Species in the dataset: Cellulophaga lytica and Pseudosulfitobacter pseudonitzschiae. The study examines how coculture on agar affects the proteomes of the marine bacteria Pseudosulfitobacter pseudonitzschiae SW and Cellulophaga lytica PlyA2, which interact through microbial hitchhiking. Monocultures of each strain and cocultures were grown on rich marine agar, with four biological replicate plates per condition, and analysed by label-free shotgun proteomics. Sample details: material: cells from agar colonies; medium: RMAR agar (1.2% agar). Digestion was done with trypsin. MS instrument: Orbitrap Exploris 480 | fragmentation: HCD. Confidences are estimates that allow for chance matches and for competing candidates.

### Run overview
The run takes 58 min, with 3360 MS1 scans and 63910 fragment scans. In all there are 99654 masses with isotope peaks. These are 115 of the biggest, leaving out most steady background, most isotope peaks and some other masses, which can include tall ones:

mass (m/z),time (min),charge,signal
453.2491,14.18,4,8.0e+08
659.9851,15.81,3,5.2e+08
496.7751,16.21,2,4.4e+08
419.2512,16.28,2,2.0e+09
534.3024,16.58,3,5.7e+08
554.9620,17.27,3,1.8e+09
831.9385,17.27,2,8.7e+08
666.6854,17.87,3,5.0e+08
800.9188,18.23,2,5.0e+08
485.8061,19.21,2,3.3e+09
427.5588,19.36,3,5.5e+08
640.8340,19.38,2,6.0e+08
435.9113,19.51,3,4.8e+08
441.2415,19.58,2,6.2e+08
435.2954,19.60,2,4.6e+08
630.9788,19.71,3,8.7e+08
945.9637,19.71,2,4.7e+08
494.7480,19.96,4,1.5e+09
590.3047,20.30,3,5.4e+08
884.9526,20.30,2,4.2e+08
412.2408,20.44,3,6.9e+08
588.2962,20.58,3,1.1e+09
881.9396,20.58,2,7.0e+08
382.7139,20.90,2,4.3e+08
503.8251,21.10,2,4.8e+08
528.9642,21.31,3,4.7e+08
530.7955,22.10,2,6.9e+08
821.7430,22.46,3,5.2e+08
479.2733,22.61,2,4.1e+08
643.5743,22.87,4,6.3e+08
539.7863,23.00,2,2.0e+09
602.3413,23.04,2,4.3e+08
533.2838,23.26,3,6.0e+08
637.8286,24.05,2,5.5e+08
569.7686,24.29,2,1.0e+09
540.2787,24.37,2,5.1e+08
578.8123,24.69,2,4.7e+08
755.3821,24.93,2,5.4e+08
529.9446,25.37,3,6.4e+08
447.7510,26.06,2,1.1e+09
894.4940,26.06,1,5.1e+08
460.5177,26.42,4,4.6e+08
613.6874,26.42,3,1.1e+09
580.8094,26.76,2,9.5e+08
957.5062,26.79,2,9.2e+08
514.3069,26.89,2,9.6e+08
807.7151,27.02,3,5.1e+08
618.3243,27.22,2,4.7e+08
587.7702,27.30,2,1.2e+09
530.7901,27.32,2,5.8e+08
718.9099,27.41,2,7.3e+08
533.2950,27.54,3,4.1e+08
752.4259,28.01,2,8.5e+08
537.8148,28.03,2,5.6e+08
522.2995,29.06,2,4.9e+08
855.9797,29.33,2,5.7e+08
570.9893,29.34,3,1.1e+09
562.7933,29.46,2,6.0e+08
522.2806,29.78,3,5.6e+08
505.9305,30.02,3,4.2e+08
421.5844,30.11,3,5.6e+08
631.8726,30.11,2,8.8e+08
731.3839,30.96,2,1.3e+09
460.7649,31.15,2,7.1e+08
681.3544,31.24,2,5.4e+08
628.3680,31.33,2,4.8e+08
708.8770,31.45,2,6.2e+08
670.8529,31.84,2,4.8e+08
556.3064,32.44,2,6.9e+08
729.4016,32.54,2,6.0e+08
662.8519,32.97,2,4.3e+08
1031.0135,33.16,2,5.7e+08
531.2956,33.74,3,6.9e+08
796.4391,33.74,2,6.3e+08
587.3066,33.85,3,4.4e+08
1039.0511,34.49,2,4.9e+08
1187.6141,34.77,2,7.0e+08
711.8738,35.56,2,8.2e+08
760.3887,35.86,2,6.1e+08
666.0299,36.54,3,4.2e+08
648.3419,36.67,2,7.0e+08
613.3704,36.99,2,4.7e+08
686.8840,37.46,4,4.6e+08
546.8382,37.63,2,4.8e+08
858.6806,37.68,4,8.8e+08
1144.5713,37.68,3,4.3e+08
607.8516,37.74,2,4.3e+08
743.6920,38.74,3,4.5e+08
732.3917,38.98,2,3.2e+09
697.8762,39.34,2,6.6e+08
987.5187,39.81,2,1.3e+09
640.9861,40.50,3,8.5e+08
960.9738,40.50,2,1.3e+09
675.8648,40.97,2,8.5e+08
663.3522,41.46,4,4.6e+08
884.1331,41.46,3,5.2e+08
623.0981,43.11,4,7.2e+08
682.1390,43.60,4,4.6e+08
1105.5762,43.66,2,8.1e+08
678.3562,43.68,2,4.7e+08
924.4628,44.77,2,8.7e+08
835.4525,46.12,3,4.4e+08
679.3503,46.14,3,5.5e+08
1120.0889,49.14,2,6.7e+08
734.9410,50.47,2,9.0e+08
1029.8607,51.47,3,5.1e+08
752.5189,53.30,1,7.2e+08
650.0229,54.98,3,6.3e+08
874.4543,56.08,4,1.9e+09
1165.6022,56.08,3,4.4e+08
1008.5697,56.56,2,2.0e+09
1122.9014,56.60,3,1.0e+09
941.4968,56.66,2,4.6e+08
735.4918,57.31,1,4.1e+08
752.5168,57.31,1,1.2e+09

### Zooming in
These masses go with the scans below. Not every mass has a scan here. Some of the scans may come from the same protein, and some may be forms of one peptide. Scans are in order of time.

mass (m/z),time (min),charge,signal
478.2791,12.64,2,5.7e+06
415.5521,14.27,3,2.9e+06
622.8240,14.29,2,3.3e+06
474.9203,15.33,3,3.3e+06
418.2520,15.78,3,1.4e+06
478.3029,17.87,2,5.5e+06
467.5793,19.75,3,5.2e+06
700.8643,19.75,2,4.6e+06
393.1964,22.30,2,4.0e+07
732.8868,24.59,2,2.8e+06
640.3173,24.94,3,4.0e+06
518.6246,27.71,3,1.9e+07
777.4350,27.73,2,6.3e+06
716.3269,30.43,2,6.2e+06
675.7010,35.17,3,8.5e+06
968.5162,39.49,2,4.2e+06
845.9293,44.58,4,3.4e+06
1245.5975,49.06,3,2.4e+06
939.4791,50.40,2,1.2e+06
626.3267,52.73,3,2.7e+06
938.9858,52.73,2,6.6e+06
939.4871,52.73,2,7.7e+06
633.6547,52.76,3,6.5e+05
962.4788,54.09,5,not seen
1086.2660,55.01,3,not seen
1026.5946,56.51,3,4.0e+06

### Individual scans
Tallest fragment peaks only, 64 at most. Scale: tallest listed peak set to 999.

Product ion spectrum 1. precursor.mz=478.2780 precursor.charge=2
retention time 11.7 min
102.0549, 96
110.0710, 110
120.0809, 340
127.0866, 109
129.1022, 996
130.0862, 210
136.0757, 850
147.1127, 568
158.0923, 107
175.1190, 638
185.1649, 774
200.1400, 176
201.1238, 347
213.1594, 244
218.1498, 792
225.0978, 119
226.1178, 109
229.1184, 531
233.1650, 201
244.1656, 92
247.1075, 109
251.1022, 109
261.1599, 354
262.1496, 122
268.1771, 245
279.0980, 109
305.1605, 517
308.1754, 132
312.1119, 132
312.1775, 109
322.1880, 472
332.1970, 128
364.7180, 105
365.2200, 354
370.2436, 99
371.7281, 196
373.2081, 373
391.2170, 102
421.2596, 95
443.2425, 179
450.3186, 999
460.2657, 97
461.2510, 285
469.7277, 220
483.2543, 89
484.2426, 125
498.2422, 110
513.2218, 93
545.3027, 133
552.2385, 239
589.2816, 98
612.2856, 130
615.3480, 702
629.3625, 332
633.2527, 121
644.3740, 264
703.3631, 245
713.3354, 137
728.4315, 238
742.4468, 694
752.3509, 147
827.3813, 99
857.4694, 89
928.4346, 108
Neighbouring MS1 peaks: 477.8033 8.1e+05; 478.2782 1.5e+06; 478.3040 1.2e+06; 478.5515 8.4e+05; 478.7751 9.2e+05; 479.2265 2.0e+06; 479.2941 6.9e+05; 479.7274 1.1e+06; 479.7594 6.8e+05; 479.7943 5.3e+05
Proposed sequence: no reliable match

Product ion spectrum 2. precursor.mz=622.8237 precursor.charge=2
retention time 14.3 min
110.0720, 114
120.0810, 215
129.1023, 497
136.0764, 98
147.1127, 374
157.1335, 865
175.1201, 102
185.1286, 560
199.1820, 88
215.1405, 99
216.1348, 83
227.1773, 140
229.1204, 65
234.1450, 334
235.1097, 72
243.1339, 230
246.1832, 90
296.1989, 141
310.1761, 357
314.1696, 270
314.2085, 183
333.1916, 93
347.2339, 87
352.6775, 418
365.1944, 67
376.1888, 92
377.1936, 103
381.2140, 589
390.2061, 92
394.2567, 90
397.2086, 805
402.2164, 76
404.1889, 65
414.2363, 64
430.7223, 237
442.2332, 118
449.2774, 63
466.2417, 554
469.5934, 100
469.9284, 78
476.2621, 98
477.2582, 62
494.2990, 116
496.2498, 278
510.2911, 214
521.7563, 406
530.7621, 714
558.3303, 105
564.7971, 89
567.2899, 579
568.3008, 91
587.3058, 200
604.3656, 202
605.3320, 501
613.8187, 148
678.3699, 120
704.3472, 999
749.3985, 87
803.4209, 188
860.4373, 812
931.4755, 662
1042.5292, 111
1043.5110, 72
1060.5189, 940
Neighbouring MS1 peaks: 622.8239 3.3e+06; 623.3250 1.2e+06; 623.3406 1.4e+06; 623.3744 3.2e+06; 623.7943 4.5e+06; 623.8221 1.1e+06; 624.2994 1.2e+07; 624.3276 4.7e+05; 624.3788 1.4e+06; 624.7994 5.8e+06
Proposed sequence: AIEAGVHAYASR - confident
Source protein: 3-hydroxy-3-methylglutaryl coenzyme A reductase (Celly_0794, F0RCE9)
What each peak is: 110.0720 (imm H) | 136.0764 (imm Y) | 157.1335 (a2) | 175.1201 (y1) | 185.1286 (b2) | 215.1405 (internal IE-CO) | 235.1097 (internal AY) | 243.1339 (internal IE) | 314.1696 (b3) | 333.1916 (y3) | 352.6775 (y6++) | 365.1944 (internal AGVH) | 402.2164 (y7++) | 414.2363 (a5) | 430.7223 (y8++) | 442.2332 (b5) | 466.2417 (y9++) | 496.2498 (y4) | 521.7563 (y10-H2O++) | 530.7621 (y10++) | 567.2899 (y5) | 587.3058 (y11++) | 613.8187 (precursor-H2O++) | 704.3472 (y6) | 749.3985 (b8) | 803.4209 (y7) | 860.4373 (y8) | 931.4755 (y9) | 1060.5189 (y10)

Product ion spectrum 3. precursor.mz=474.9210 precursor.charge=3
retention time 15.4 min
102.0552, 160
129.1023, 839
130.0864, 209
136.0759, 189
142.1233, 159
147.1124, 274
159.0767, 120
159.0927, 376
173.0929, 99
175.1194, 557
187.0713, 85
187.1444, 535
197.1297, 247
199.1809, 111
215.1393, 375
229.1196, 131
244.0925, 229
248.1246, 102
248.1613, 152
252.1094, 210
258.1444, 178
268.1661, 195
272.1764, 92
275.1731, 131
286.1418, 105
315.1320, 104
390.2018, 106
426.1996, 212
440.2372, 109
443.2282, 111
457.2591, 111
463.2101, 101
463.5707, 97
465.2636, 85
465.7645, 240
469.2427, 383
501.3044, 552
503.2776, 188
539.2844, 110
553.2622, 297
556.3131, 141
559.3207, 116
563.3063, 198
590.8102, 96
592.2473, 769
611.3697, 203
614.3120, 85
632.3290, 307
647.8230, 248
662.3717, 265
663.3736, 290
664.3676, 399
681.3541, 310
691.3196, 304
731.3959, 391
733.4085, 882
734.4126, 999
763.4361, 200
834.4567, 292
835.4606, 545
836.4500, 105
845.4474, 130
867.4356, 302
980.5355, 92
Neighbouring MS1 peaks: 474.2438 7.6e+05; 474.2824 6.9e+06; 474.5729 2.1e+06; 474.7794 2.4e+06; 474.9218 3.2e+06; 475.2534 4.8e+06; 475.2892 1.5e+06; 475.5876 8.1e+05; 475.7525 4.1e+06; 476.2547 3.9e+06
Proposed sequence: KNEAIWKENYK - confident
Source protein: Arsenate reductase (Celly_2712, F0RAG6)
What each peak is: 102.0552 (imm E) | 129.1023 (y1-H2O) | 130.0864 (y1-NH3) | 136.0759 (imm Y) | 147.1124 (y1) | 159.0927 (imm W) | 315.1320 (internal NEA) | 426.1996 (b4-NH3) | 443.2282 (b4) | 469.2427 (precursor-NH3+++) | 539.2844 (b5-NH3) | 553.2622 (y4) | 556.3131 (b5) | 590.8102 (y9++) | 647.8230 (y10++) | 681.3541 (y5) | 867.4356 (y6) | 980.5355 (y7)
Further peaks fit a co-eluting peptide: ADVYPSAVK/2 at m/z 475.26, with 187.0713 (b2) | 286.1418 (b3) | 501.3044 (y5) | 664.3676 (y6) | 763.4361 (y7)

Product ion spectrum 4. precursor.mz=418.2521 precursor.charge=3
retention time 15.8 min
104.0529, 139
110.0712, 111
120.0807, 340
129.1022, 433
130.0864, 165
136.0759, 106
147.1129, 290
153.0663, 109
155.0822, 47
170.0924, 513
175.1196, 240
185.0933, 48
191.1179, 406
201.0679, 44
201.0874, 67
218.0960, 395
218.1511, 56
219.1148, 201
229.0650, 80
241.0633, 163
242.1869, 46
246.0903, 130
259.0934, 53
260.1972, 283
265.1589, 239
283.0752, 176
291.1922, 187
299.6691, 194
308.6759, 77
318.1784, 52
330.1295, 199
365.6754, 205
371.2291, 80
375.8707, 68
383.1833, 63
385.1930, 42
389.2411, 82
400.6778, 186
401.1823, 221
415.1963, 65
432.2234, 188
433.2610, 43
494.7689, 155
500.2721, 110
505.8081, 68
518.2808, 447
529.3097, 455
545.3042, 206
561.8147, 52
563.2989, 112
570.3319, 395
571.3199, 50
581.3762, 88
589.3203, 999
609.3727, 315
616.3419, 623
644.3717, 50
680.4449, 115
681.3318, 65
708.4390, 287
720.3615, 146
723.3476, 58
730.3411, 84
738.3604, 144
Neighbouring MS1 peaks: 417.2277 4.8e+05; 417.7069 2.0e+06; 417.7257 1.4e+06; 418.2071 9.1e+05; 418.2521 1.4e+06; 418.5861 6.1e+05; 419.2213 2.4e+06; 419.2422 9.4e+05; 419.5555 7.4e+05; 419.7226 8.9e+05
Proposed sequence: IERPIVINGNK - confident
Source protein: Arsenate reductase (Celly_2712, F0RAG6)
What each peak is: 129.1022 (y1-H2O) | 130.0864 (y1-NH3) | 147.1129 (y1) | 191.1179 (b3-H2O++) | 318.1784 (y3) | 415.1963 (y4-NH3) | 432.2234 (y4) | 505.8081 (y9++) | 545.3042 (y5) | 561.8147 (y10-NH3++) | 570.3319 (y10++) | 581.3762 (a5) | 609.3727 (b5) | 644.3717 (y6) | 680.4449 (a6) | 708.4390 (b6)

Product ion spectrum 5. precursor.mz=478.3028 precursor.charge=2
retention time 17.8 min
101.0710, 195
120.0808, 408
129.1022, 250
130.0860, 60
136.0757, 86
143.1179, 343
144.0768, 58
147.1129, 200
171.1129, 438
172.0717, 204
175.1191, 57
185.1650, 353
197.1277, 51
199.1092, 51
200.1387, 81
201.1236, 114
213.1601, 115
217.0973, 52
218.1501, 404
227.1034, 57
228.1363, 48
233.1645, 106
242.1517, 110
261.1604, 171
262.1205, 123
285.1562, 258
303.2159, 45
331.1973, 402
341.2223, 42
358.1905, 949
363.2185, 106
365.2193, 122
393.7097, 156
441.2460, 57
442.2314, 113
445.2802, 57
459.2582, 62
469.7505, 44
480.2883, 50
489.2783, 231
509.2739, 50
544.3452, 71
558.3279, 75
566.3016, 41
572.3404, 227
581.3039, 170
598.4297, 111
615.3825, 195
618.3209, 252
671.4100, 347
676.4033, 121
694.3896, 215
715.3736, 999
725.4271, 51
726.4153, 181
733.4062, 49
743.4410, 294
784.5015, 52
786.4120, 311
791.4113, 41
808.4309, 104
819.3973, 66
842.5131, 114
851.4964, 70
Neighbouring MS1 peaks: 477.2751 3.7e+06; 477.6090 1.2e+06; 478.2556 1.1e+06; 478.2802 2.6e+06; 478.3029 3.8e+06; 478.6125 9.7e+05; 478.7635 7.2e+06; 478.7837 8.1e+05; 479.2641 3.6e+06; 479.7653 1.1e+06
Proposed sequence: IVQAVNIAK - confident
Source protein: 3-hydroxy-3-methylglutaryl coenzyme A reductase (Celly_0794, F0RCE9)
What each peak is: 101.0710 (imm Q) | 129.1022 (y1-H2O) | 130.0860 (y1-NH3) | 147.1129 (y1) | 185.1650 (a2) | 200.1387 (y2-H2O) | 201.1236 (y2-NH3) | 213.1601 (b2) | 218.1501 (y2) | 341.2223 (b3) | 445.2802 (y4) | 544.3452 (y5) | 615.3825 (y6) | 726.4153 (y7-NH3) | 743.4410 (y7) | 842.5131 (y8)
Further peaks fit a co-eluting peptide: GLAPENLSR/2 at m/z 478.76, with 171.1129 (b2) | 175.1191 (y1) | 242.1517 (b3) | 489.2783 (y4) | 618.3209 (y5) | 715.3736 (y6) | 786.4120 (y7)

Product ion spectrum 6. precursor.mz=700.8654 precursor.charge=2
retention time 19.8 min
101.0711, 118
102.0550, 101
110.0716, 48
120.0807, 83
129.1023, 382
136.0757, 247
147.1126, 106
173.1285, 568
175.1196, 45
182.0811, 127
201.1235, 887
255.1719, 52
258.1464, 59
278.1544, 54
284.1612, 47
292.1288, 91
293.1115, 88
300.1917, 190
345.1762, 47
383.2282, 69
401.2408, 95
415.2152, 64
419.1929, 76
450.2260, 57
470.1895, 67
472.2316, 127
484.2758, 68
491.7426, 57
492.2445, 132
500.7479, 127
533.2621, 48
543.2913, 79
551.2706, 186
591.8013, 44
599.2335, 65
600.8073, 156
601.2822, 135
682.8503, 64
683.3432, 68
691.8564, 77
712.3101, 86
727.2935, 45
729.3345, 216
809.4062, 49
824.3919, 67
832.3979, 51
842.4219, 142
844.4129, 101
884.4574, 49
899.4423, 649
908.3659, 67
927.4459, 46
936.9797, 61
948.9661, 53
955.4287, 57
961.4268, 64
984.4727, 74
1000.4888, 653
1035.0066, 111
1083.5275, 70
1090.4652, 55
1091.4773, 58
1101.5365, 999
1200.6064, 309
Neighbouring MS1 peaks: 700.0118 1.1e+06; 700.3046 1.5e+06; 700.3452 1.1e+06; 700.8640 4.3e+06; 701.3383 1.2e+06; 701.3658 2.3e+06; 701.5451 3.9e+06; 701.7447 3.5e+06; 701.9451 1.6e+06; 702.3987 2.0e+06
Proposed sequence: SLVTTGIQEGHMK - confident
Source protein: 3-hydroxy-3-methylglutaryl coenzyme A reductase (Celly_0794, F0RCE9)
What each peak is: 101.0711 (imm Q) | 102.0550 (imm E) | 110.0716 (imm H) | 129.1023 (y1-H2O) | 147.1126 (y1) | 173.1285 (a2) | 201.1235 (b2) | 278.1544 (y2) | 300.1917 (b3) | 383.2282 (b4-H2O) | 401.2408 (b4) | 415.2152 (y3) | 450.2260 (y8++) | 472.2316 (y4) | 484.2758 (b5-H2O) | 491.7426 (y9-H2O++) | 500.7479 (y9++) | 551.2706 (y10++) | 591.8013 (y11-H2O++) | 600.8073 (y11++) | 601.2822 (y5) | 691.8564 (precursor-H2O++) | 712.3101 (y6-NH3) | 729.3345 (y6) | 842.4219 (y7) | 899.4423 (y8) | 1000.4888 (y9) | 1083.5275 (y10-H2O) | 1101.5365 (y10) | 1200.6064 (y11)

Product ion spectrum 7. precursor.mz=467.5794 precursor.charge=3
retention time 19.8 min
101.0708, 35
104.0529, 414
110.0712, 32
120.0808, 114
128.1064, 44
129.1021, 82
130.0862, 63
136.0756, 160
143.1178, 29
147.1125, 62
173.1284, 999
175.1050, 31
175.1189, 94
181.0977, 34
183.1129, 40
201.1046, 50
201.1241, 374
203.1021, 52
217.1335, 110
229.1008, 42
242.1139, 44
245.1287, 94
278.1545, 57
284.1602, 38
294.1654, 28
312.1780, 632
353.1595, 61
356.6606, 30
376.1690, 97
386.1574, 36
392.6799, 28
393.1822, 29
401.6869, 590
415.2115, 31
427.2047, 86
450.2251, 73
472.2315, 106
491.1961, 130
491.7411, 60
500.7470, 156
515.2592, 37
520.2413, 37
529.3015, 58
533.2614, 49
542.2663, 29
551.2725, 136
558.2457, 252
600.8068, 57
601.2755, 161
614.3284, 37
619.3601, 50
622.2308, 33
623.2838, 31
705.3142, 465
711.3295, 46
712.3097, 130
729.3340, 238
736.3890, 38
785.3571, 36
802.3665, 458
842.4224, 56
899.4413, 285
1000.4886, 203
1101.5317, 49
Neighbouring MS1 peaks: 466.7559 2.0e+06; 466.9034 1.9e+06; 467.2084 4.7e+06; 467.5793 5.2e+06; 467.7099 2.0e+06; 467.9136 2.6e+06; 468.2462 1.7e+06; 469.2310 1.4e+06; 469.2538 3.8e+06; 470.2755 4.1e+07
The same neutral mass as scan 6, at another charge and at about the same time. Shared peaks include scan 6's y7, y8, y8++, y9, y9++, y10, y10++ and y11++.
Proposed sequence: SLVTTGIQEGHMK - confident
Source protein: 3-hydroxy-3-methylglutaryl coenzyme A reductase (Celly_0794, F0RCE9)
What each peak is: 101.0708 (imm Q) | 104.0529 (imm M) | 110.0712 (imm H) | 129.1021 (y1-H2O) | 130.0862 (y1-NH3) | 147.1125 (y1) | 173.1284 (a2) | 183.1129 (b2-H2O) | 201.1241 (b2) | 203.1021 (internal TT) | 278.1545 (y2) | 356.6606 (y6-NH3++) | 415.2115 (y3) | 450.2251 (y8++) | 472.2315 (y4) | 491.7411 (y9-H2O++) | 500.7470 (y9++) | 542.2663 (y10-H2O++) | 551.2725 (y10++) | 600.8068 (y11++) | 601.2755 (y5) | 711.3295 (y6-H2O) | 712.3097 (y6-NH3) | 729.3340 (y6) | 842.4224 (y7) | 899.4413 (y8) | 1000.4886 (y9) | 1101.5317 (y10)
Further peaks fit a co-eluting peptide: MPFMDHR/2 at m/z 467.21, with 175.1189 (y1) | 229.1008 (b2) | 312.1780 (y2) | 376.1690 (b3) | 427.2047 (y3) | 558.2457 (y4) | 705.3142 (y5) | 802.3665 (y6)

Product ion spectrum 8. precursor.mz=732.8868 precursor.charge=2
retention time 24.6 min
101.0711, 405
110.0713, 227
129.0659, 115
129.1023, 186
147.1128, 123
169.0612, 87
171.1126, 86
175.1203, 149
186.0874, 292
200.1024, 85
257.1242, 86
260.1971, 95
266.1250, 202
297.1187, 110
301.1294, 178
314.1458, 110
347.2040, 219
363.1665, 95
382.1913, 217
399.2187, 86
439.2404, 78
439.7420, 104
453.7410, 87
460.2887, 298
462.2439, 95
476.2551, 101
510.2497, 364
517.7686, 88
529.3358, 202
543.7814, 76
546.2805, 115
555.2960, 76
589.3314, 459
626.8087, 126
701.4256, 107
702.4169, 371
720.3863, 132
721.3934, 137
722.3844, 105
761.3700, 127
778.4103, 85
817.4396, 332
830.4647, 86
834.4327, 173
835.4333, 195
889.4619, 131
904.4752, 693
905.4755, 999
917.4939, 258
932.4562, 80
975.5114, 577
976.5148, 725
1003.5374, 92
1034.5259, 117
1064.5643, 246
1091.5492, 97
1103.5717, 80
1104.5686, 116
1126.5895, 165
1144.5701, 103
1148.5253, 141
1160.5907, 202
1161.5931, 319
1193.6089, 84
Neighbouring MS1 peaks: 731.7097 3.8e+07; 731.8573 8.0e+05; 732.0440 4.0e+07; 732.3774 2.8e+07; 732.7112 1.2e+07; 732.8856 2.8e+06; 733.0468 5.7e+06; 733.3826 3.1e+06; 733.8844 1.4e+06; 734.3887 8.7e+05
Proposed sequence: unassigned

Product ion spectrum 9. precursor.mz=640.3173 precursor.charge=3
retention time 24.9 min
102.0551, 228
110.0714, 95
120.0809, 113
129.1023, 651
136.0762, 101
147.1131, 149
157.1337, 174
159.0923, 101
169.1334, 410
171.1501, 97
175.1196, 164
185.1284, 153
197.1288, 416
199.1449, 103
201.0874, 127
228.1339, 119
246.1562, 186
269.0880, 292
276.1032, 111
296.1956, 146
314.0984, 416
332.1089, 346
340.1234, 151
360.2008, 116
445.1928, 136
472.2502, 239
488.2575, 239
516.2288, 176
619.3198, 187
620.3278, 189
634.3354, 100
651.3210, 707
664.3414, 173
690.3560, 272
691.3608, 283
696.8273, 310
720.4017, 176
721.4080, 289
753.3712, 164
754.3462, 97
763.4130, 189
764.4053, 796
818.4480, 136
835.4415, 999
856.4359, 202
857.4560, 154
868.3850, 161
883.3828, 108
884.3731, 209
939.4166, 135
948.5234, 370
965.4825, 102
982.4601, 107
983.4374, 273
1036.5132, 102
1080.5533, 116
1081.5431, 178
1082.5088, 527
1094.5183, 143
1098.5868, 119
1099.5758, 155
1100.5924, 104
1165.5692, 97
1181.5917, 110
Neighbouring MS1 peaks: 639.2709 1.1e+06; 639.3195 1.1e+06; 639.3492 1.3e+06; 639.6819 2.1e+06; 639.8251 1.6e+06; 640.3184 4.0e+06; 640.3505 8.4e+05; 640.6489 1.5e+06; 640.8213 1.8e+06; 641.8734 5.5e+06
Proposed sequence: INWIASNYTHNTQQTK - tentative
Source protein: 3-hydroxy-3-methylglutaryl coenzyme A reductase (Celly_0794, F0RCE9), if the peptide is right
What each peak is: 110.0714 (imm H) | 129.1023 (y1-H2O) | 136.0762 (imm Y) | 147.1131 (y1) | 159.0923 (imm W) | 228.1339 (b2) | 696.8273 (y12++) | 753.3712 (y13++) | 856.4359 (y7)

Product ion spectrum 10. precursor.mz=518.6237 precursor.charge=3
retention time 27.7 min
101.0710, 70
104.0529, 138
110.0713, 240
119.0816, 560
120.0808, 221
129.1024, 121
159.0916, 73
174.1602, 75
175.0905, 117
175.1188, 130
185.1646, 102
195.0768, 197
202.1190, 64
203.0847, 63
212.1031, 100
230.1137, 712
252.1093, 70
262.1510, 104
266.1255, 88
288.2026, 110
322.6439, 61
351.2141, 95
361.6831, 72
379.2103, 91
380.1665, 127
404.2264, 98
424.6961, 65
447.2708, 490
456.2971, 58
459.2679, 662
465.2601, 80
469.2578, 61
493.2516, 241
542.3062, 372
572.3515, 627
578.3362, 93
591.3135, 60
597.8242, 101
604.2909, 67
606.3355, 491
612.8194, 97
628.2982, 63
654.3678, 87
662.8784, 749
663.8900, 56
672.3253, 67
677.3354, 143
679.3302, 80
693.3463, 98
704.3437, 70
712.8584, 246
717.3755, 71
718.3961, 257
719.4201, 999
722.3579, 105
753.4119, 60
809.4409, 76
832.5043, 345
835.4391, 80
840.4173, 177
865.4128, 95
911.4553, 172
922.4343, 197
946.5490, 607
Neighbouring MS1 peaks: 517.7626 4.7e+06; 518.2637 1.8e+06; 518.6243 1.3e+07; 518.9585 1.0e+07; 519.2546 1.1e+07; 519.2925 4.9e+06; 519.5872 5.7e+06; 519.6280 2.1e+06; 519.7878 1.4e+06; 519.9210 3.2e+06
Proposed sequence: TQIGAHNIFLGQVR - confident
Source protein: Molybdopterin synthase catalytic subunit (Celly_1577, F0R9R9)
What each peak is: 101.0710 (imm Q) | 110.0713 (imm H) | 120.0808 (imm F) | 175.1188 (y1) | 202.1190 (a2) | 212.1031 (b2-H2O) | 230.1137 (b2) | 252.1093 (internal HN) | 266.1255 (internal GAH) | 361.6831 (b7++) | 379.2103 (internal IGAH) | 380.1665 (internal GAHN) | 459.2679 (y4) | 465.2601 (y8-NH3++) | 542.3062 (y9++) | 572.3515 (y5) | 597.8242 (y11-NH3++) | 606.3355 (y11++) | 654.3678 (y12-NH3++) | 662.8784 (y12++) | 704.3437 (b7-H2O) | 718.3961 (y13-NH3++) | 719.4201 (y6) | 722.3579 (b7) | 832.5043 (y7) | 835.4391 (b8) | 946.5490 (y8)
Further peaks fit a co-eluting peptide: MAEANKAFSHFRF/3 at m/z 519.25, with 203.0847 (b2) | 469.2578 (y3) | 693.3463 (y5) | 840.4173 (y6) | 911.4553 (y7)

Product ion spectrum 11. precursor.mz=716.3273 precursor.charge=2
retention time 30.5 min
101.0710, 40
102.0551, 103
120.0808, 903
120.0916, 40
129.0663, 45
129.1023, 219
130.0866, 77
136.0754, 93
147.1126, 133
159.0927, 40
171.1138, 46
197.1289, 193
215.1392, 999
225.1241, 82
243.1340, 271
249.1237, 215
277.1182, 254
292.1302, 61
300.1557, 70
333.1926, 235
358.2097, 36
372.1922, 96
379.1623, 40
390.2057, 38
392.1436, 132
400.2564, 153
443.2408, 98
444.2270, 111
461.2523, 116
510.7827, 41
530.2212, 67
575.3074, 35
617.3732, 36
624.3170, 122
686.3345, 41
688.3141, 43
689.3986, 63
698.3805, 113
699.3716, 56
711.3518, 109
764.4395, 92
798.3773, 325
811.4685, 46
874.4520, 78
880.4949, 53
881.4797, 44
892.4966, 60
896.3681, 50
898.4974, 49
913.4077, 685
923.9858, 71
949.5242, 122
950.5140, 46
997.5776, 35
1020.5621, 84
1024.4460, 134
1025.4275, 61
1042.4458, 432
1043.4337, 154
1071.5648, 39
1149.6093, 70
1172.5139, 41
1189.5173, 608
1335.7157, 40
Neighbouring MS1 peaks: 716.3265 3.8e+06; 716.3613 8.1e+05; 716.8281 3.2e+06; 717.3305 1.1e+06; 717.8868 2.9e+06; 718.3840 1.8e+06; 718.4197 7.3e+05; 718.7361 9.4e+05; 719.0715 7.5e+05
Proposed sequence: EIFEDSSYQWK - confident
Source protein: Molybdopterin synthase catalytic subunit (Celly_1577, F0R9R9)
What each peak is: 101.0710 (imm Q) | 102.0551 (a1) | 120.0808 (imm F) | 129.1023 (y1-H2O) | 130.0866 (y1-NH3) | 136.0754 (imm Y) | 147.1126 (y1) | 159.0927 (imm W) | 215.1392 (a2) | 225.1241 (b2-H2O) | 243.1340 (b2) | 249.1237 (internal FE-CO) | 277.1182 (internal FE) | 292.1302 (internal YQ) | 333.1926 (y2) | 372.1922 (b3-H2O) | 379.1623 (internal SYQ) | 390.2057 (b3) | 392.1436 (internal FED) | 443.2408 (y3-H2O) | 444.2270 (y3-NH3) | 461.2523 (y3) | 624.3170 (y4) | 711.3518 (y5) | 798.3773 (y6) | 896.3681 (y7-NH3) | 913.4077 (y7) | 1024.4460 (y8-H2O) | 1025.4275 (y8-NH3) | 1042.4458 (y8) | 1189.5173 (y9)

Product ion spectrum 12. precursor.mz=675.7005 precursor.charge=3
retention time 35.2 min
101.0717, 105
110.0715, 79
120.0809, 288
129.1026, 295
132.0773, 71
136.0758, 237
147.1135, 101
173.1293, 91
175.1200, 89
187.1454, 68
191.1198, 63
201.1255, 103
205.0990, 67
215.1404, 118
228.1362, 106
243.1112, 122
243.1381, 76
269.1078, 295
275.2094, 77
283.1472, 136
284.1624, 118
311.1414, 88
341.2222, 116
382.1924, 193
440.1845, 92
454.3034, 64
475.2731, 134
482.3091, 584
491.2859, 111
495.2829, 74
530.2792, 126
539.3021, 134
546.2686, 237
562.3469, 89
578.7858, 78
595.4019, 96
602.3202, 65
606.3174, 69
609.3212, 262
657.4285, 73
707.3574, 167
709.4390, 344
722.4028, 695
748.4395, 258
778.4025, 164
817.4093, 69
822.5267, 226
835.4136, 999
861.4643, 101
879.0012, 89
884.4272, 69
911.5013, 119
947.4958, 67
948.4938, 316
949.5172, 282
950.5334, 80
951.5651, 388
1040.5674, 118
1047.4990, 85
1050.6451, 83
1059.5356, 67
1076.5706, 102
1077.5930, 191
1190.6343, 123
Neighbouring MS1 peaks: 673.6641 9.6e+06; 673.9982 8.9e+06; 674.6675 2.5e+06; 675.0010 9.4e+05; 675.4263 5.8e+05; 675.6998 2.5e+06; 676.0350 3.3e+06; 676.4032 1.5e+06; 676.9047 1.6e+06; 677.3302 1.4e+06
Proposed sequence: MHLLNILNQLGATDSEKK - confident
Source protein: 3-hydroxy-3-methylglutaryl coenzyme A reductase (Celly_0794, F0RCE9)
What each peak is: 101.0717 (imm Q) | 110.0715 (imm H) | 129.1026 (y1-H2O) | 147.1135 (y1) | 228.1362 (internal LN) | 243.1112 (internal NQ) | 269.1078 (b2) | 275.2094 (y2) | 341.2222 (internal LLN) | 382.1924 (b3) | 454.3034 (internal LLNI) | 475.2731 (b8++) | 491.2859 (y4) | 495.2829 (b4) | 530.2792 (y10-NH3++) | 539.3021 (b9++) | 606.3174 (y5) | 609.3212 (b5) | 707.3574 (y6) | 722.4028 (b6) | 778.4025 (y7) | 817.4093 (y8-H2O) | 835.4136 (y8) | 879.0012 (y16++) | 948.4938 (y9) | 949.5172 (b8) | 1059.5356 (y10-NH3) | 1076.5706 (y10) | 1077.5930 (b9)

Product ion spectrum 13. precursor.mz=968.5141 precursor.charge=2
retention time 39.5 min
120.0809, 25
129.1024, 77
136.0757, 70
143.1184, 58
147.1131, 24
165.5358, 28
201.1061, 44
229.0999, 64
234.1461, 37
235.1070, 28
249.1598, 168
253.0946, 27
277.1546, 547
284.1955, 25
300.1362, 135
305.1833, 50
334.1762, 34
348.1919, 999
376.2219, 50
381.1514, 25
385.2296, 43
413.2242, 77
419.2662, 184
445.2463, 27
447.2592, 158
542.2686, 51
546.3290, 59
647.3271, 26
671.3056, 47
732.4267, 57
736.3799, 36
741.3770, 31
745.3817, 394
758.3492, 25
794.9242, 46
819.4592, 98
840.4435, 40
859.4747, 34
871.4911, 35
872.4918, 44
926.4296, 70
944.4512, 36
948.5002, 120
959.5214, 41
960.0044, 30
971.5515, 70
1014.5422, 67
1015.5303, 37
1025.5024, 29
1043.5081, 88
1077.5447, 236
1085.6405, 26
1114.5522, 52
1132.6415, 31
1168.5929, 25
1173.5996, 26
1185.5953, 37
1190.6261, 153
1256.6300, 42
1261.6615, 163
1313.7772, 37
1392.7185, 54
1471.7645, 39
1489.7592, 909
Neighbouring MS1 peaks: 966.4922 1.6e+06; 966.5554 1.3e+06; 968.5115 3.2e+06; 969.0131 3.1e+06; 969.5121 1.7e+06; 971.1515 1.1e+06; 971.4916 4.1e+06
Proposed sequence: LYAVPMAIEESSVVAAASK - confident
Source protein: 3-hydroxy-3-methylglutaryl coenzyme A reductase (Celly_0794, F0RCE9)
What each peak is: 129.1024 (y1-H2O) | 136.0757 (imm Y) | 147.1131 (y1) | 201.1061 (internal PM-CO) | 229.0999 (internal PM) | 234.1461 (y2) | 235.1070 (internal YA) | 249.1598 (a2) | 277.1546 (b2) | 300.1362 (internal PMA) | 305.1833 (y3) | 334.1762 (internal YAV) | 348.1919 (b3) | 376.2219 (y4) | 413.2242 (internal PMAI) | 419.2662 (a4) | 447.2592 (b4) | 542.2686 (internal PMAIE) | 546.3290 (y6) | 671.3056 (internal PMAIEE) | 732.4267 (y8) | 736.3799 (y15-H2O++) | 745.3817 (y15++) | 794.9242 (y16++) | 819.4592 (y9) | 859.4747 (b8) | 948.5002 (y10) | 960.0044 (precursor-NH3++) | 1077.5447 (y11) | 1173.5996 (y12-NH3) | 1190.6261 (y12) | 1261.6615 (y13) | 1392.7185 (y14) | 1471.7645 (b14-H2O) | 1489.7592 (b14)
Further peaks fit a co-eluting peptide: IGIEEGAAVLAGGEAGNYEGELADGYYVQPTVLKGDNK/4 at m/z 967.73, with 284.1955 (b3) | 741.3770 (b8) | 840.4435 (b9) | 971.5515 (y9)

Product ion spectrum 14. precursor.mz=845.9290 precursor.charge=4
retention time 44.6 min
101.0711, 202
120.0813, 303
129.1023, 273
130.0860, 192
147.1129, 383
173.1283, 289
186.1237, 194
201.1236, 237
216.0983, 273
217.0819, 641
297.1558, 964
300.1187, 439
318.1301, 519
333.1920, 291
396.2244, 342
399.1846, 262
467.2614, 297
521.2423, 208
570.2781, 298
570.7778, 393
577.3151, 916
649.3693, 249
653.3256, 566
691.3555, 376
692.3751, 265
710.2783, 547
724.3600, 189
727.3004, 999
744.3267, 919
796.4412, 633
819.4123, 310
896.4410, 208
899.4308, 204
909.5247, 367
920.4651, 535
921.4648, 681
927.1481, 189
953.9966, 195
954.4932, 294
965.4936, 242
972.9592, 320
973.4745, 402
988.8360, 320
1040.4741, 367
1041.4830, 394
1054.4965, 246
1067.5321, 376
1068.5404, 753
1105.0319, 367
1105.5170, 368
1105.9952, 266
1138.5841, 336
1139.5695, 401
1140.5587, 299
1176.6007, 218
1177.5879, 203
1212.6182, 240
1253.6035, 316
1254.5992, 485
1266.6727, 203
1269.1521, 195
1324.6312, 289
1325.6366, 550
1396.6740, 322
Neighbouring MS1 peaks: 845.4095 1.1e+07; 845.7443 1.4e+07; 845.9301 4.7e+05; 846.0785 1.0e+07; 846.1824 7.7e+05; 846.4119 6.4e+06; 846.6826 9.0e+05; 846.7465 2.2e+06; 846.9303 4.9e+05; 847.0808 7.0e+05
Proposed sequence: no reliable match

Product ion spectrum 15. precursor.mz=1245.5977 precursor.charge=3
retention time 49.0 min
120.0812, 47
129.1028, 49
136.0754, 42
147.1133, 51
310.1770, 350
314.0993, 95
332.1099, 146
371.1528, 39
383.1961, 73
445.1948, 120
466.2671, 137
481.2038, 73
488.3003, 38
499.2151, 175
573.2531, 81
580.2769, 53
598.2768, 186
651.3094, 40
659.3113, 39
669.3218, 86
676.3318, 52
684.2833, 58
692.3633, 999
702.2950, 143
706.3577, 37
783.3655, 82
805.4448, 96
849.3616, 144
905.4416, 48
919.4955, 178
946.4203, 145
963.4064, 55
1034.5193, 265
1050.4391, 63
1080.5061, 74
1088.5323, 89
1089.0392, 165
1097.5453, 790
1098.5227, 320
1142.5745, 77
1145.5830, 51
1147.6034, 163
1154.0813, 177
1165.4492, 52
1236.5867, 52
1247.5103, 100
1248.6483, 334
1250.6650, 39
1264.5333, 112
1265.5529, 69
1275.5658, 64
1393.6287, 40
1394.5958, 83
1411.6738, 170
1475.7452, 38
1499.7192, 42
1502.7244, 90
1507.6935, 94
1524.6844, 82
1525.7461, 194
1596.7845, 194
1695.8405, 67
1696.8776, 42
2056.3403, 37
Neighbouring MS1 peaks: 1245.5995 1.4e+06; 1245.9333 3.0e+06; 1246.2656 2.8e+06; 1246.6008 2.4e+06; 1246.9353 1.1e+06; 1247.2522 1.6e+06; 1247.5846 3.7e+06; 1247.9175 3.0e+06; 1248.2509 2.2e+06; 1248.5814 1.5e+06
Proposed sequence: unassigned

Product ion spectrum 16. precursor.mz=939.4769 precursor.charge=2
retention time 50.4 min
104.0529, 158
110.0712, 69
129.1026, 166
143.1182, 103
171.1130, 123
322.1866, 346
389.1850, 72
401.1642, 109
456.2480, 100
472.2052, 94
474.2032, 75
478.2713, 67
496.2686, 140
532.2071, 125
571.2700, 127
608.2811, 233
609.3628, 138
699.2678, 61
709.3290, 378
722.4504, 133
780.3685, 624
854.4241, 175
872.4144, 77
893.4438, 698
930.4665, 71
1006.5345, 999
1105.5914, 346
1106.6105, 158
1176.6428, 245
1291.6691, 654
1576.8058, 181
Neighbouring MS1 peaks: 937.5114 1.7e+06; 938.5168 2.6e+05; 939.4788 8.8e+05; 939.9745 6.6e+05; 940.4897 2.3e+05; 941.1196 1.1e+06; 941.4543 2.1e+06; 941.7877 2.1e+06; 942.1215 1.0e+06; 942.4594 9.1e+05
Proposed sequence: GIMN(deam)GIDAVILATGNDFR - confident
Source protein: 3-hydroxy-3-methylglutaryl coenzyme A reductase (Celly_0794, F0RCE9)
What each peak is: 104.0529 (imm M) | 143.1182 (a2) | 171.1130 (b2) | 322.1866 (y2) | 474.2032 (b5) | 608.2811 (y5) | 709.3290 (y6) | 780.3685 (y7) | 854.4241 (y16++) | 872.4144 (b9) | 893.4438 (y8) | 930.4665 (precursor-H2O++) | 1006.5345 (y9) | 1105.5914 (y10) | 1176.6428 (y11) | 1291.6691 (y12) | 1576.8058 (y15)

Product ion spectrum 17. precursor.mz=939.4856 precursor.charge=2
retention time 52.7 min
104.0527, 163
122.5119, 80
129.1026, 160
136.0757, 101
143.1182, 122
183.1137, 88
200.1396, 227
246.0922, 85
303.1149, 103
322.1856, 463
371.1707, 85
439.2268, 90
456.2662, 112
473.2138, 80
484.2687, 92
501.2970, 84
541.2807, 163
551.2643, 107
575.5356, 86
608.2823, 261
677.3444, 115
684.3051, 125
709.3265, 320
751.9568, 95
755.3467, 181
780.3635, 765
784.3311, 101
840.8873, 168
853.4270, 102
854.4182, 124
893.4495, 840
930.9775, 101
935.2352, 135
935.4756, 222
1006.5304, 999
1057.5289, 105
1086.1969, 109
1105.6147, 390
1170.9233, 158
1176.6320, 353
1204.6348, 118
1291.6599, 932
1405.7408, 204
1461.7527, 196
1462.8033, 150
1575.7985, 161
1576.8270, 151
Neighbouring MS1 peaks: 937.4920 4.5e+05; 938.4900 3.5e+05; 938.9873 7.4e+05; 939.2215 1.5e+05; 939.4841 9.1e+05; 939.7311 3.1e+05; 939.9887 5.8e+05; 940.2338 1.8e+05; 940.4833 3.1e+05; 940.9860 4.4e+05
Proposed sequence: GIMNGIDAVILATGNDFR isolated at M+1 - confident
Source protein: 3-hydroxy-3-methylglutaryl coenzyme A reductase (Celly_0794, F0RCE9)
What each peak is: 104.0527 (imm M) | 143.1182 (a2) | 246.0922 (internal MN) | 322.1856 (y2) | 473.2138 (b5) | 551.2643 (y4) | 608.2823 (y5) | 684.3051 (b7-NH3) | 709.3265 (y6) | 755.3467 (b8-NH3) | 780.3635 (y7) | 853.4270 (b9-H2O) | 854.4182 (b9-NH3) | 893.4495 (y8) | 1006.5304 (y9) | 1105.6147 (y10) | 1176.6320 (y11) | 1291.6599 (y12) | 1461.7527 (y14) | 1575.7985 (y15)

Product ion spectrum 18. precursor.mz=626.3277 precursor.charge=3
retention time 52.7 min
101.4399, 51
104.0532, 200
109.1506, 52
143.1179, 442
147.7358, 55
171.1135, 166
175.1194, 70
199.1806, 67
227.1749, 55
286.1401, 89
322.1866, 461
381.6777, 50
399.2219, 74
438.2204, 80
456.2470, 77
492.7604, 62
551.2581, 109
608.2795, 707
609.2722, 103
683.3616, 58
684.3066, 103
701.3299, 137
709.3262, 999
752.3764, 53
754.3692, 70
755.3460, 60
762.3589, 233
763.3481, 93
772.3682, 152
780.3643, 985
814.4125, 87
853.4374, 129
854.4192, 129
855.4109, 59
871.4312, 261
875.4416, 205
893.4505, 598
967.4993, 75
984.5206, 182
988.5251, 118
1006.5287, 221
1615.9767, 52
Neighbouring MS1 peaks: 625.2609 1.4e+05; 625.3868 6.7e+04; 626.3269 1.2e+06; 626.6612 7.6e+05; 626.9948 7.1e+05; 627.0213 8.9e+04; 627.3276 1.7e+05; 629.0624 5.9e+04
Relative to scan 16, this peptide measures about 0.98 Da lighter. The peaks in common include scan 16's b2, y2, y5, y6, y7, y8 and y9. Shifted by that mass: that scan's b9 to 871.4312.
Proposed sequence: GIMNGIDAVILATGNDFR - confident
Source protein: 3-hydroxy-3-methylglutaryl coenzyme A reductase (Celly_0794, F0RCE9)
What each peak is: 104.0532 (imm M) | 143.1179 (a2) | 171.1135 (b2) | 175.1194 (y1) | 199.1806 (internal IL-CO) | 227.1749 (internal IL) | 286.1401 (internal GID) | 322.1866 (y2) | 381.6777 (y7-H2O++) | 399.2219 (internal IDAV) | 438.2204 (y8-H2O++) | 551.2581 (y4) | 608.2795 (y5) | 684.3066 (b7-NH3) | 701.3299 (b7) | 709.3262 (y6) | 755.3460 (b8-NH3) | 762.3589 (y7-H2O) | 772.3682 (b8) | 780.3643 (y7) | 871.4312 (b9) | 875.4416 (y8-H2O) | 893.4505 (y8) | 967.4993 (b10-NH3) | 984.5206 (b10) | 988.5251 (y9-H2O) | 1006.5287 (y9)

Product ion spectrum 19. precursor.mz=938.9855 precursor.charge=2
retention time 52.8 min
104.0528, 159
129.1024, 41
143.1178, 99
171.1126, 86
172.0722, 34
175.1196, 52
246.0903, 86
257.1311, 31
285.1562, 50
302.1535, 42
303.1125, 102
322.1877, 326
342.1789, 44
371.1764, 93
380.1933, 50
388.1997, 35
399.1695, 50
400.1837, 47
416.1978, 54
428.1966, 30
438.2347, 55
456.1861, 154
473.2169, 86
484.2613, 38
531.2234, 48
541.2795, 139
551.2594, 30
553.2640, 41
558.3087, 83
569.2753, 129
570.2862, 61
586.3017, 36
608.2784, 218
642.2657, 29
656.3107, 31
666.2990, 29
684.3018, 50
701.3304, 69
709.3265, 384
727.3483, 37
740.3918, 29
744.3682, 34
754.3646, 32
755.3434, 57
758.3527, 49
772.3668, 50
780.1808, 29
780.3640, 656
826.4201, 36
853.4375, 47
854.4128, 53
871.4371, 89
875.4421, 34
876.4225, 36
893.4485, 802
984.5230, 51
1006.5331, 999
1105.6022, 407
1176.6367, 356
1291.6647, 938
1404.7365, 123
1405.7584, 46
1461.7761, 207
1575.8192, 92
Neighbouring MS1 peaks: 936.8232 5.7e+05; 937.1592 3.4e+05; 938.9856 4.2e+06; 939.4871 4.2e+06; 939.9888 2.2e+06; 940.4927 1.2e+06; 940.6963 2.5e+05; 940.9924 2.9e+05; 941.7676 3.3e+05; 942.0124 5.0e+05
The same neutral mass as scan 18, in a different charge state and at about the same time. Recurring here: that scan's y1, y2, y4, y5, y6, y7, y8 and y9.
Proposed sequence: GIMNGIDAVILATGNDFR - confident
Source protein: 3-hydroxy-3-methylglutaryl coenzyme A reductase (Celly_0794, F0RCE9)
What each peak is: 104.0528 (imm M) | 143.1178 (a2) | 171.1126 (b2) | 172.0722 (internal NG) | 175.1196 (y1) | 246.0903 (internal MN) | 285.1562 (internal NGI) | 302.1535 (b3) | 303.1125 (internal MNG) | 322.1877 (y2) | 388.1997 (a4) | 399.1695 (b4-NH3) | 400.1837 (internal NGID) | 416.1978 (b4) | 473.2169 (b5) | 551.2594 (y4) | 558.3087 (a6) | 569.2753 (b6-NH3) | 586.3017 (b6) | 608.2784 (y5) | 684.3018 (b7-NH3) | 701.3304 (b7) | 709.3265 (y6) | 744.3682 (a8) | 755.3434 (b8-NH3) | 772.3668 (b8) | 780.3640 (y7) | 854.4128 (b9-NH3) | 871.4371 (b9) | 875.4421 (y8-H2O) | 876.4225 (y8-NH3) | 893.4485 (y8) | 984.5230 (b10) | 1006.5331 (y9) | 1105.6022 (y10) | 1176.6367 (y11) | 1291.6647 (y12) | 1404.7365 (y13) | 1461.7761 (y14) | 1575.8192 (y15)

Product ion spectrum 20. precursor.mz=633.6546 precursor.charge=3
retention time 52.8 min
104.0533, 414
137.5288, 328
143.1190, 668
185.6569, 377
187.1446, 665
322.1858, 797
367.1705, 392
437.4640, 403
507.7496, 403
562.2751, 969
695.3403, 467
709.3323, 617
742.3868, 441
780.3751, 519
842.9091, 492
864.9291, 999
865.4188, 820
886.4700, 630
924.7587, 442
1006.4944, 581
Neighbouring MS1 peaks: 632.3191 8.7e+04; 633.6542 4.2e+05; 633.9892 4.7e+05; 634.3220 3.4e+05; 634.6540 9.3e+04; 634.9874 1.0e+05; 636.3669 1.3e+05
Proposed sequence: GIMNGIDAVILATGNDFR, carrying a sodium ion in place of a proton (+21.982 Da) at an undetermined site - tentative
Source protein: 3-hydroxy-3-methylglutaryl coenzyme A reductase (Celly_0794, F0RCE9), if the peptide is right
What each peak is: 104.0533 (imm M) | 143.1190 (a2) | 322.1858 (y2) | 709.3323 (y6) | 742.3868 (y14++) | 780.3751 (y7) | 864.9291 (y16++) | 1006.4944 (b10)

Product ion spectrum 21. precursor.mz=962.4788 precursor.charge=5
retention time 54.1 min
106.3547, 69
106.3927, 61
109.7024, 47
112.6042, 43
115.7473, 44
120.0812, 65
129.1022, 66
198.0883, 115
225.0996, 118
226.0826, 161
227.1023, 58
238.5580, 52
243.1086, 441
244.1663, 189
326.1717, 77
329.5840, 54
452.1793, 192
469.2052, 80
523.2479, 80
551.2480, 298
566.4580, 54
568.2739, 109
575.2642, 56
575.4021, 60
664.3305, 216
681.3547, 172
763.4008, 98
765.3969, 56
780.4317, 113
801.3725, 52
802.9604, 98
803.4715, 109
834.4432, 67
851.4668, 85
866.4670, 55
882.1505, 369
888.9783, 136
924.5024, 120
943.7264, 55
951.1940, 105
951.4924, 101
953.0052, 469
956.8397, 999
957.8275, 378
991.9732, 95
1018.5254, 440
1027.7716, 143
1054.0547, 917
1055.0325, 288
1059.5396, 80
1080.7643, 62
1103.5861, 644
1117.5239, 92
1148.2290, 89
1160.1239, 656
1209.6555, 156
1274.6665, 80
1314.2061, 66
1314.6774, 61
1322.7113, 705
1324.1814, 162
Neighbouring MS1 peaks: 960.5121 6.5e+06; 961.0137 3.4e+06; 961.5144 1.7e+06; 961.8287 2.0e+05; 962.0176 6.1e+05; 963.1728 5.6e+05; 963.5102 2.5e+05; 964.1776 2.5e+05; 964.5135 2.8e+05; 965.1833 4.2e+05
Proposed sequence: no peptide assigned

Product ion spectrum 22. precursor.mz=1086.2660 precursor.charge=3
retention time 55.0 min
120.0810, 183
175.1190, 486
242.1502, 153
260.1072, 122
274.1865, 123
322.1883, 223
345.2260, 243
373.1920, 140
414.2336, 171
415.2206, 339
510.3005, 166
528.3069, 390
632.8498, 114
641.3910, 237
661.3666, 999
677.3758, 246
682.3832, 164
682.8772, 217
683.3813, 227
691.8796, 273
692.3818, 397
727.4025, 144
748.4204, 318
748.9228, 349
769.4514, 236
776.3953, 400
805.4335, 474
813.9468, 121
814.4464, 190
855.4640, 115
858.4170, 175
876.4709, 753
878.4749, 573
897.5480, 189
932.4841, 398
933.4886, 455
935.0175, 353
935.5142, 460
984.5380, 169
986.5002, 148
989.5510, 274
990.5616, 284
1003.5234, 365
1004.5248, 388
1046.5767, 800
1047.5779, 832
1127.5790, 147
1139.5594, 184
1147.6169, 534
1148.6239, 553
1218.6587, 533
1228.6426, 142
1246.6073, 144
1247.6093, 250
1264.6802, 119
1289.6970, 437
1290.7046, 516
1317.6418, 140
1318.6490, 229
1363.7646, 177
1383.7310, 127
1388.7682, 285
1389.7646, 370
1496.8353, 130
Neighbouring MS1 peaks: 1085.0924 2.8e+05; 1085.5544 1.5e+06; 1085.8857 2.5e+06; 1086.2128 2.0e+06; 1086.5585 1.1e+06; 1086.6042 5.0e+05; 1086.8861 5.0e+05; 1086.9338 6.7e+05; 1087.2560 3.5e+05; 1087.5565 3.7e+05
Proposed sequence: TALEILQKPSATELMQ(deam)IVAATGLAQNFAAVR - tentative; TALEILQKPSATELMQIVAATGLAQNFAAVR isolated at M+1 - doubtful; TALEILQ(deam)KPSATELMQIVAATGLAQNFAAVR - doubtful
Either deamidation, or the instrument picked a heavier isotope.
Source protein: 3-hydroxy-3-methylglutaryl coenzyme A reductase (Celly_0794, F0RCE9)
What each peak is (top candidate): 120.0810 (imm F) | 175.1190 (y1) | 242.1502 (internal LQ) | 274.1865 (y2) | 345.2260 (y3) | 415.2206 (b4) | 510.3005 (b5-H2O) | 528.3069 (b5) | 641.3910 (b6) | 677.3758 (y6) | 682.8772 (b13-H2O++) | 683.3813 (b13-H2O++ 13C) | 691.8796 (b13++) | 692.3818 (b13++ 13C) | 748.4204 (b14++) | 748.9228 (b14++ 13C) | 769.4514 (b7) | 805.4335 (y7) | 813.9468 (b15++) | 814.4464 (b15++ 13C) | 876.4709 (y8) | 878.4749 (b16++) | 897.5480 (b8) | 935.0175 (b17++) | 935.5142 (b17++ 13C) | 984.5380 (b18++) | 989.5510 (y9) | 990.5616 (y9 13C) | 1046.5767 (y10) | 1047.5779 (y10 13C) | 1147.6169 (y11) | 1148.6239 (y11 13C) | 1218.6587 (y12) | 1289.6970 (y13) | 1290.7046 (b25++) | 1388.7682 (y14) | 1389.7646 (y14 13C)

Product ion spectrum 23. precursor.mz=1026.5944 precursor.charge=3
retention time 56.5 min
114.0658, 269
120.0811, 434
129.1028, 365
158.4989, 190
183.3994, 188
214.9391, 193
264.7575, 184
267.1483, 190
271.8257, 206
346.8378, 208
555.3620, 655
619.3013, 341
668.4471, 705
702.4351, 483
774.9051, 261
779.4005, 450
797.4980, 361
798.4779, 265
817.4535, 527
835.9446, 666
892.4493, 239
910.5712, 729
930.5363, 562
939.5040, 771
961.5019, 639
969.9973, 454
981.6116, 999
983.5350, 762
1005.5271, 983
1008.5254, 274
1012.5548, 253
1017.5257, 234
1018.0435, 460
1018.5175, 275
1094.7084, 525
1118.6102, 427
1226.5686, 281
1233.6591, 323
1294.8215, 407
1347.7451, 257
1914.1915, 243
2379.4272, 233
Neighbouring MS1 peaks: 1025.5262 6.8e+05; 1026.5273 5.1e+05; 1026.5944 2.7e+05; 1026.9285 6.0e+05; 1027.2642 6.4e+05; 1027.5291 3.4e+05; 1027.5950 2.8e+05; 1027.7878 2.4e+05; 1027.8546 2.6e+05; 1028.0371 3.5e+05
Proposed sequence: YLENVPTKQELQNIISLLAIEPIALVR - fairly confident
Source protein: Arsenate reductase (Celly_2712, F0RAG6)
What each peak is: 619.3013 (b5) | 668.4471 (y6) | 779.4005 (b13++) | 797.4980 (y7) | 835.9446 (b14++) | 910.5712 (y8) | 981.6116 (y9) | 983.5350 (b17-H2O++) | 1094.7084 (y10) | 1294.8215 (y12)

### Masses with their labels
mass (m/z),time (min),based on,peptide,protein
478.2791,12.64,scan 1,not assigned,-
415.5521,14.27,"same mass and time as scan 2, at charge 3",AIEAGVHAYASR,3-hydroxy-3-methylglutaryl coenzyme A reductase (F0RCE9)
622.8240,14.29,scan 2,AIEAGVHAYASR,3-hydroxy-3-methylglutaryl coenzyme A reductase (F0RCE9)
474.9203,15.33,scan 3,KNEAIWKENYK,Arsenate reductase (F0RAG6)
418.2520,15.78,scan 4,IERPIVINGNK,Arsenate reductase (F0RAG6)
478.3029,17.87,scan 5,IVQAVNIAK,3-hydroxy-3-methylglutaryl coenzyme A reductase (F0RCE9)
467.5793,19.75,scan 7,SLVTTGIQEGHMK,3-hydroxy-3-methylglutaryl coenzyme A reductase (F0RCE9)
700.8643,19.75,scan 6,SLVTTGIQEGHMK,3-hydroxy-3-methylglutaryl coenzyme A reductase (F0RCE9)
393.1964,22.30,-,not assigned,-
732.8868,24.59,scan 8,not assigned,-
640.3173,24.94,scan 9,INWIASNYTHNTQQTK (uncertain),"3-hydroxy-3-methylglutaryl coenzyme A reductase (F0RCE9), if the peptide is right"
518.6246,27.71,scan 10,TQIGAHNIFLGQVR,Molybdopterin synthase catalytic subunit (F0R9R9)
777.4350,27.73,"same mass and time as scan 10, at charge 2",TQIGAHNIFLGQVR,Molybdopterin synthase catalytic subunit (F0R9R9)
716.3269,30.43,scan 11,EIFEDSSYQWK,Molybdopterin synthase catalytic subunit (F0R9R9)
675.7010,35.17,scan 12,MHLLNILNQLGATDSEKK,3-hydroxy-3-methylglutaryl coenzyme A reductase (F0RCE9)
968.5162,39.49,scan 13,LYAVPMAIEESSVVAAASK,3-hydroxy-3-methylglutaryl coenzyme A reductase (F0RCE9)
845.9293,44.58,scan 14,not assigned,-
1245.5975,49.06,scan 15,not assigned,-
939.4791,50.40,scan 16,GIMN(deam)GIDAVILATGNDFR,3-hydroxy-3-methylglutaryl coenzyme A reductase (F0RCE9)
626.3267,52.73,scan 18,GIMNGIDAVILATGNDFR,3-hydroxy-3-methylglutaryl coenzyme A reductase (F0RCE9)
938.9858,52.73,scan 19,GIMNGIDAVILATGNDFR,3-hydroxy-3-methylglutaryl coenzyme A reductase (F0RCE9)
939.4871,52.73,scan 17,GIMNGIDAVILATGNDFR isolated at M+1,3-hydroxy-3-methylglutaryl coenzyme A reductase (F0RCE9)
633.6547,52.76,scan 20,GIMNGIDAVILATGNDFR + a sodium ion in place of a proton (+21.982 Da) (site open) (only a guess),"3-hydroxy-3-methylglutaryl coenzyme A reductase (F0RCE9), if the peptide is right"
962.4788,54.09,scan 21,not assigned,-
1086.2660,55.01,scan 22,TALEILQKPSATELMQ(deam)IVAATGLAQNFAAVR (uncertain),3-hydroxy-3-methylglutaryl coenzyme A reductase (F0RCE9)
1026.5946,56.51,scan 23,YLENVPTKQELQNIISLLAIEPIALVR,Arsenate reductase (F0RAG6)

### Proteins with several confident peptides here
- Scans 2, 5, 6, 7, 12, 13, 16, 17, 18, 19 and 22: 7 peptides of 3-hydroxy-3-methylglutaryl coenzyme A reductase (Celly_0794, F0RCE9). These scans cover residues 76-94, 261-269, 281-310 and 352-413 of its 439 residues. Scans 9 and 20 may belong here too.
- Scans 3, 4 and 23: 3 peptides of Arsenate reductase (Celly_2712, F0RAG6). These scans cover residues 32-69 and 89-99 of its 113 residues.
- Scans 10 and 11: 2 peptides of Molybdopterin synthase catalytic subunit (Celly_1577, F0R9R9). These scans cover residues 31-44 and 134-144 of its 147 residues.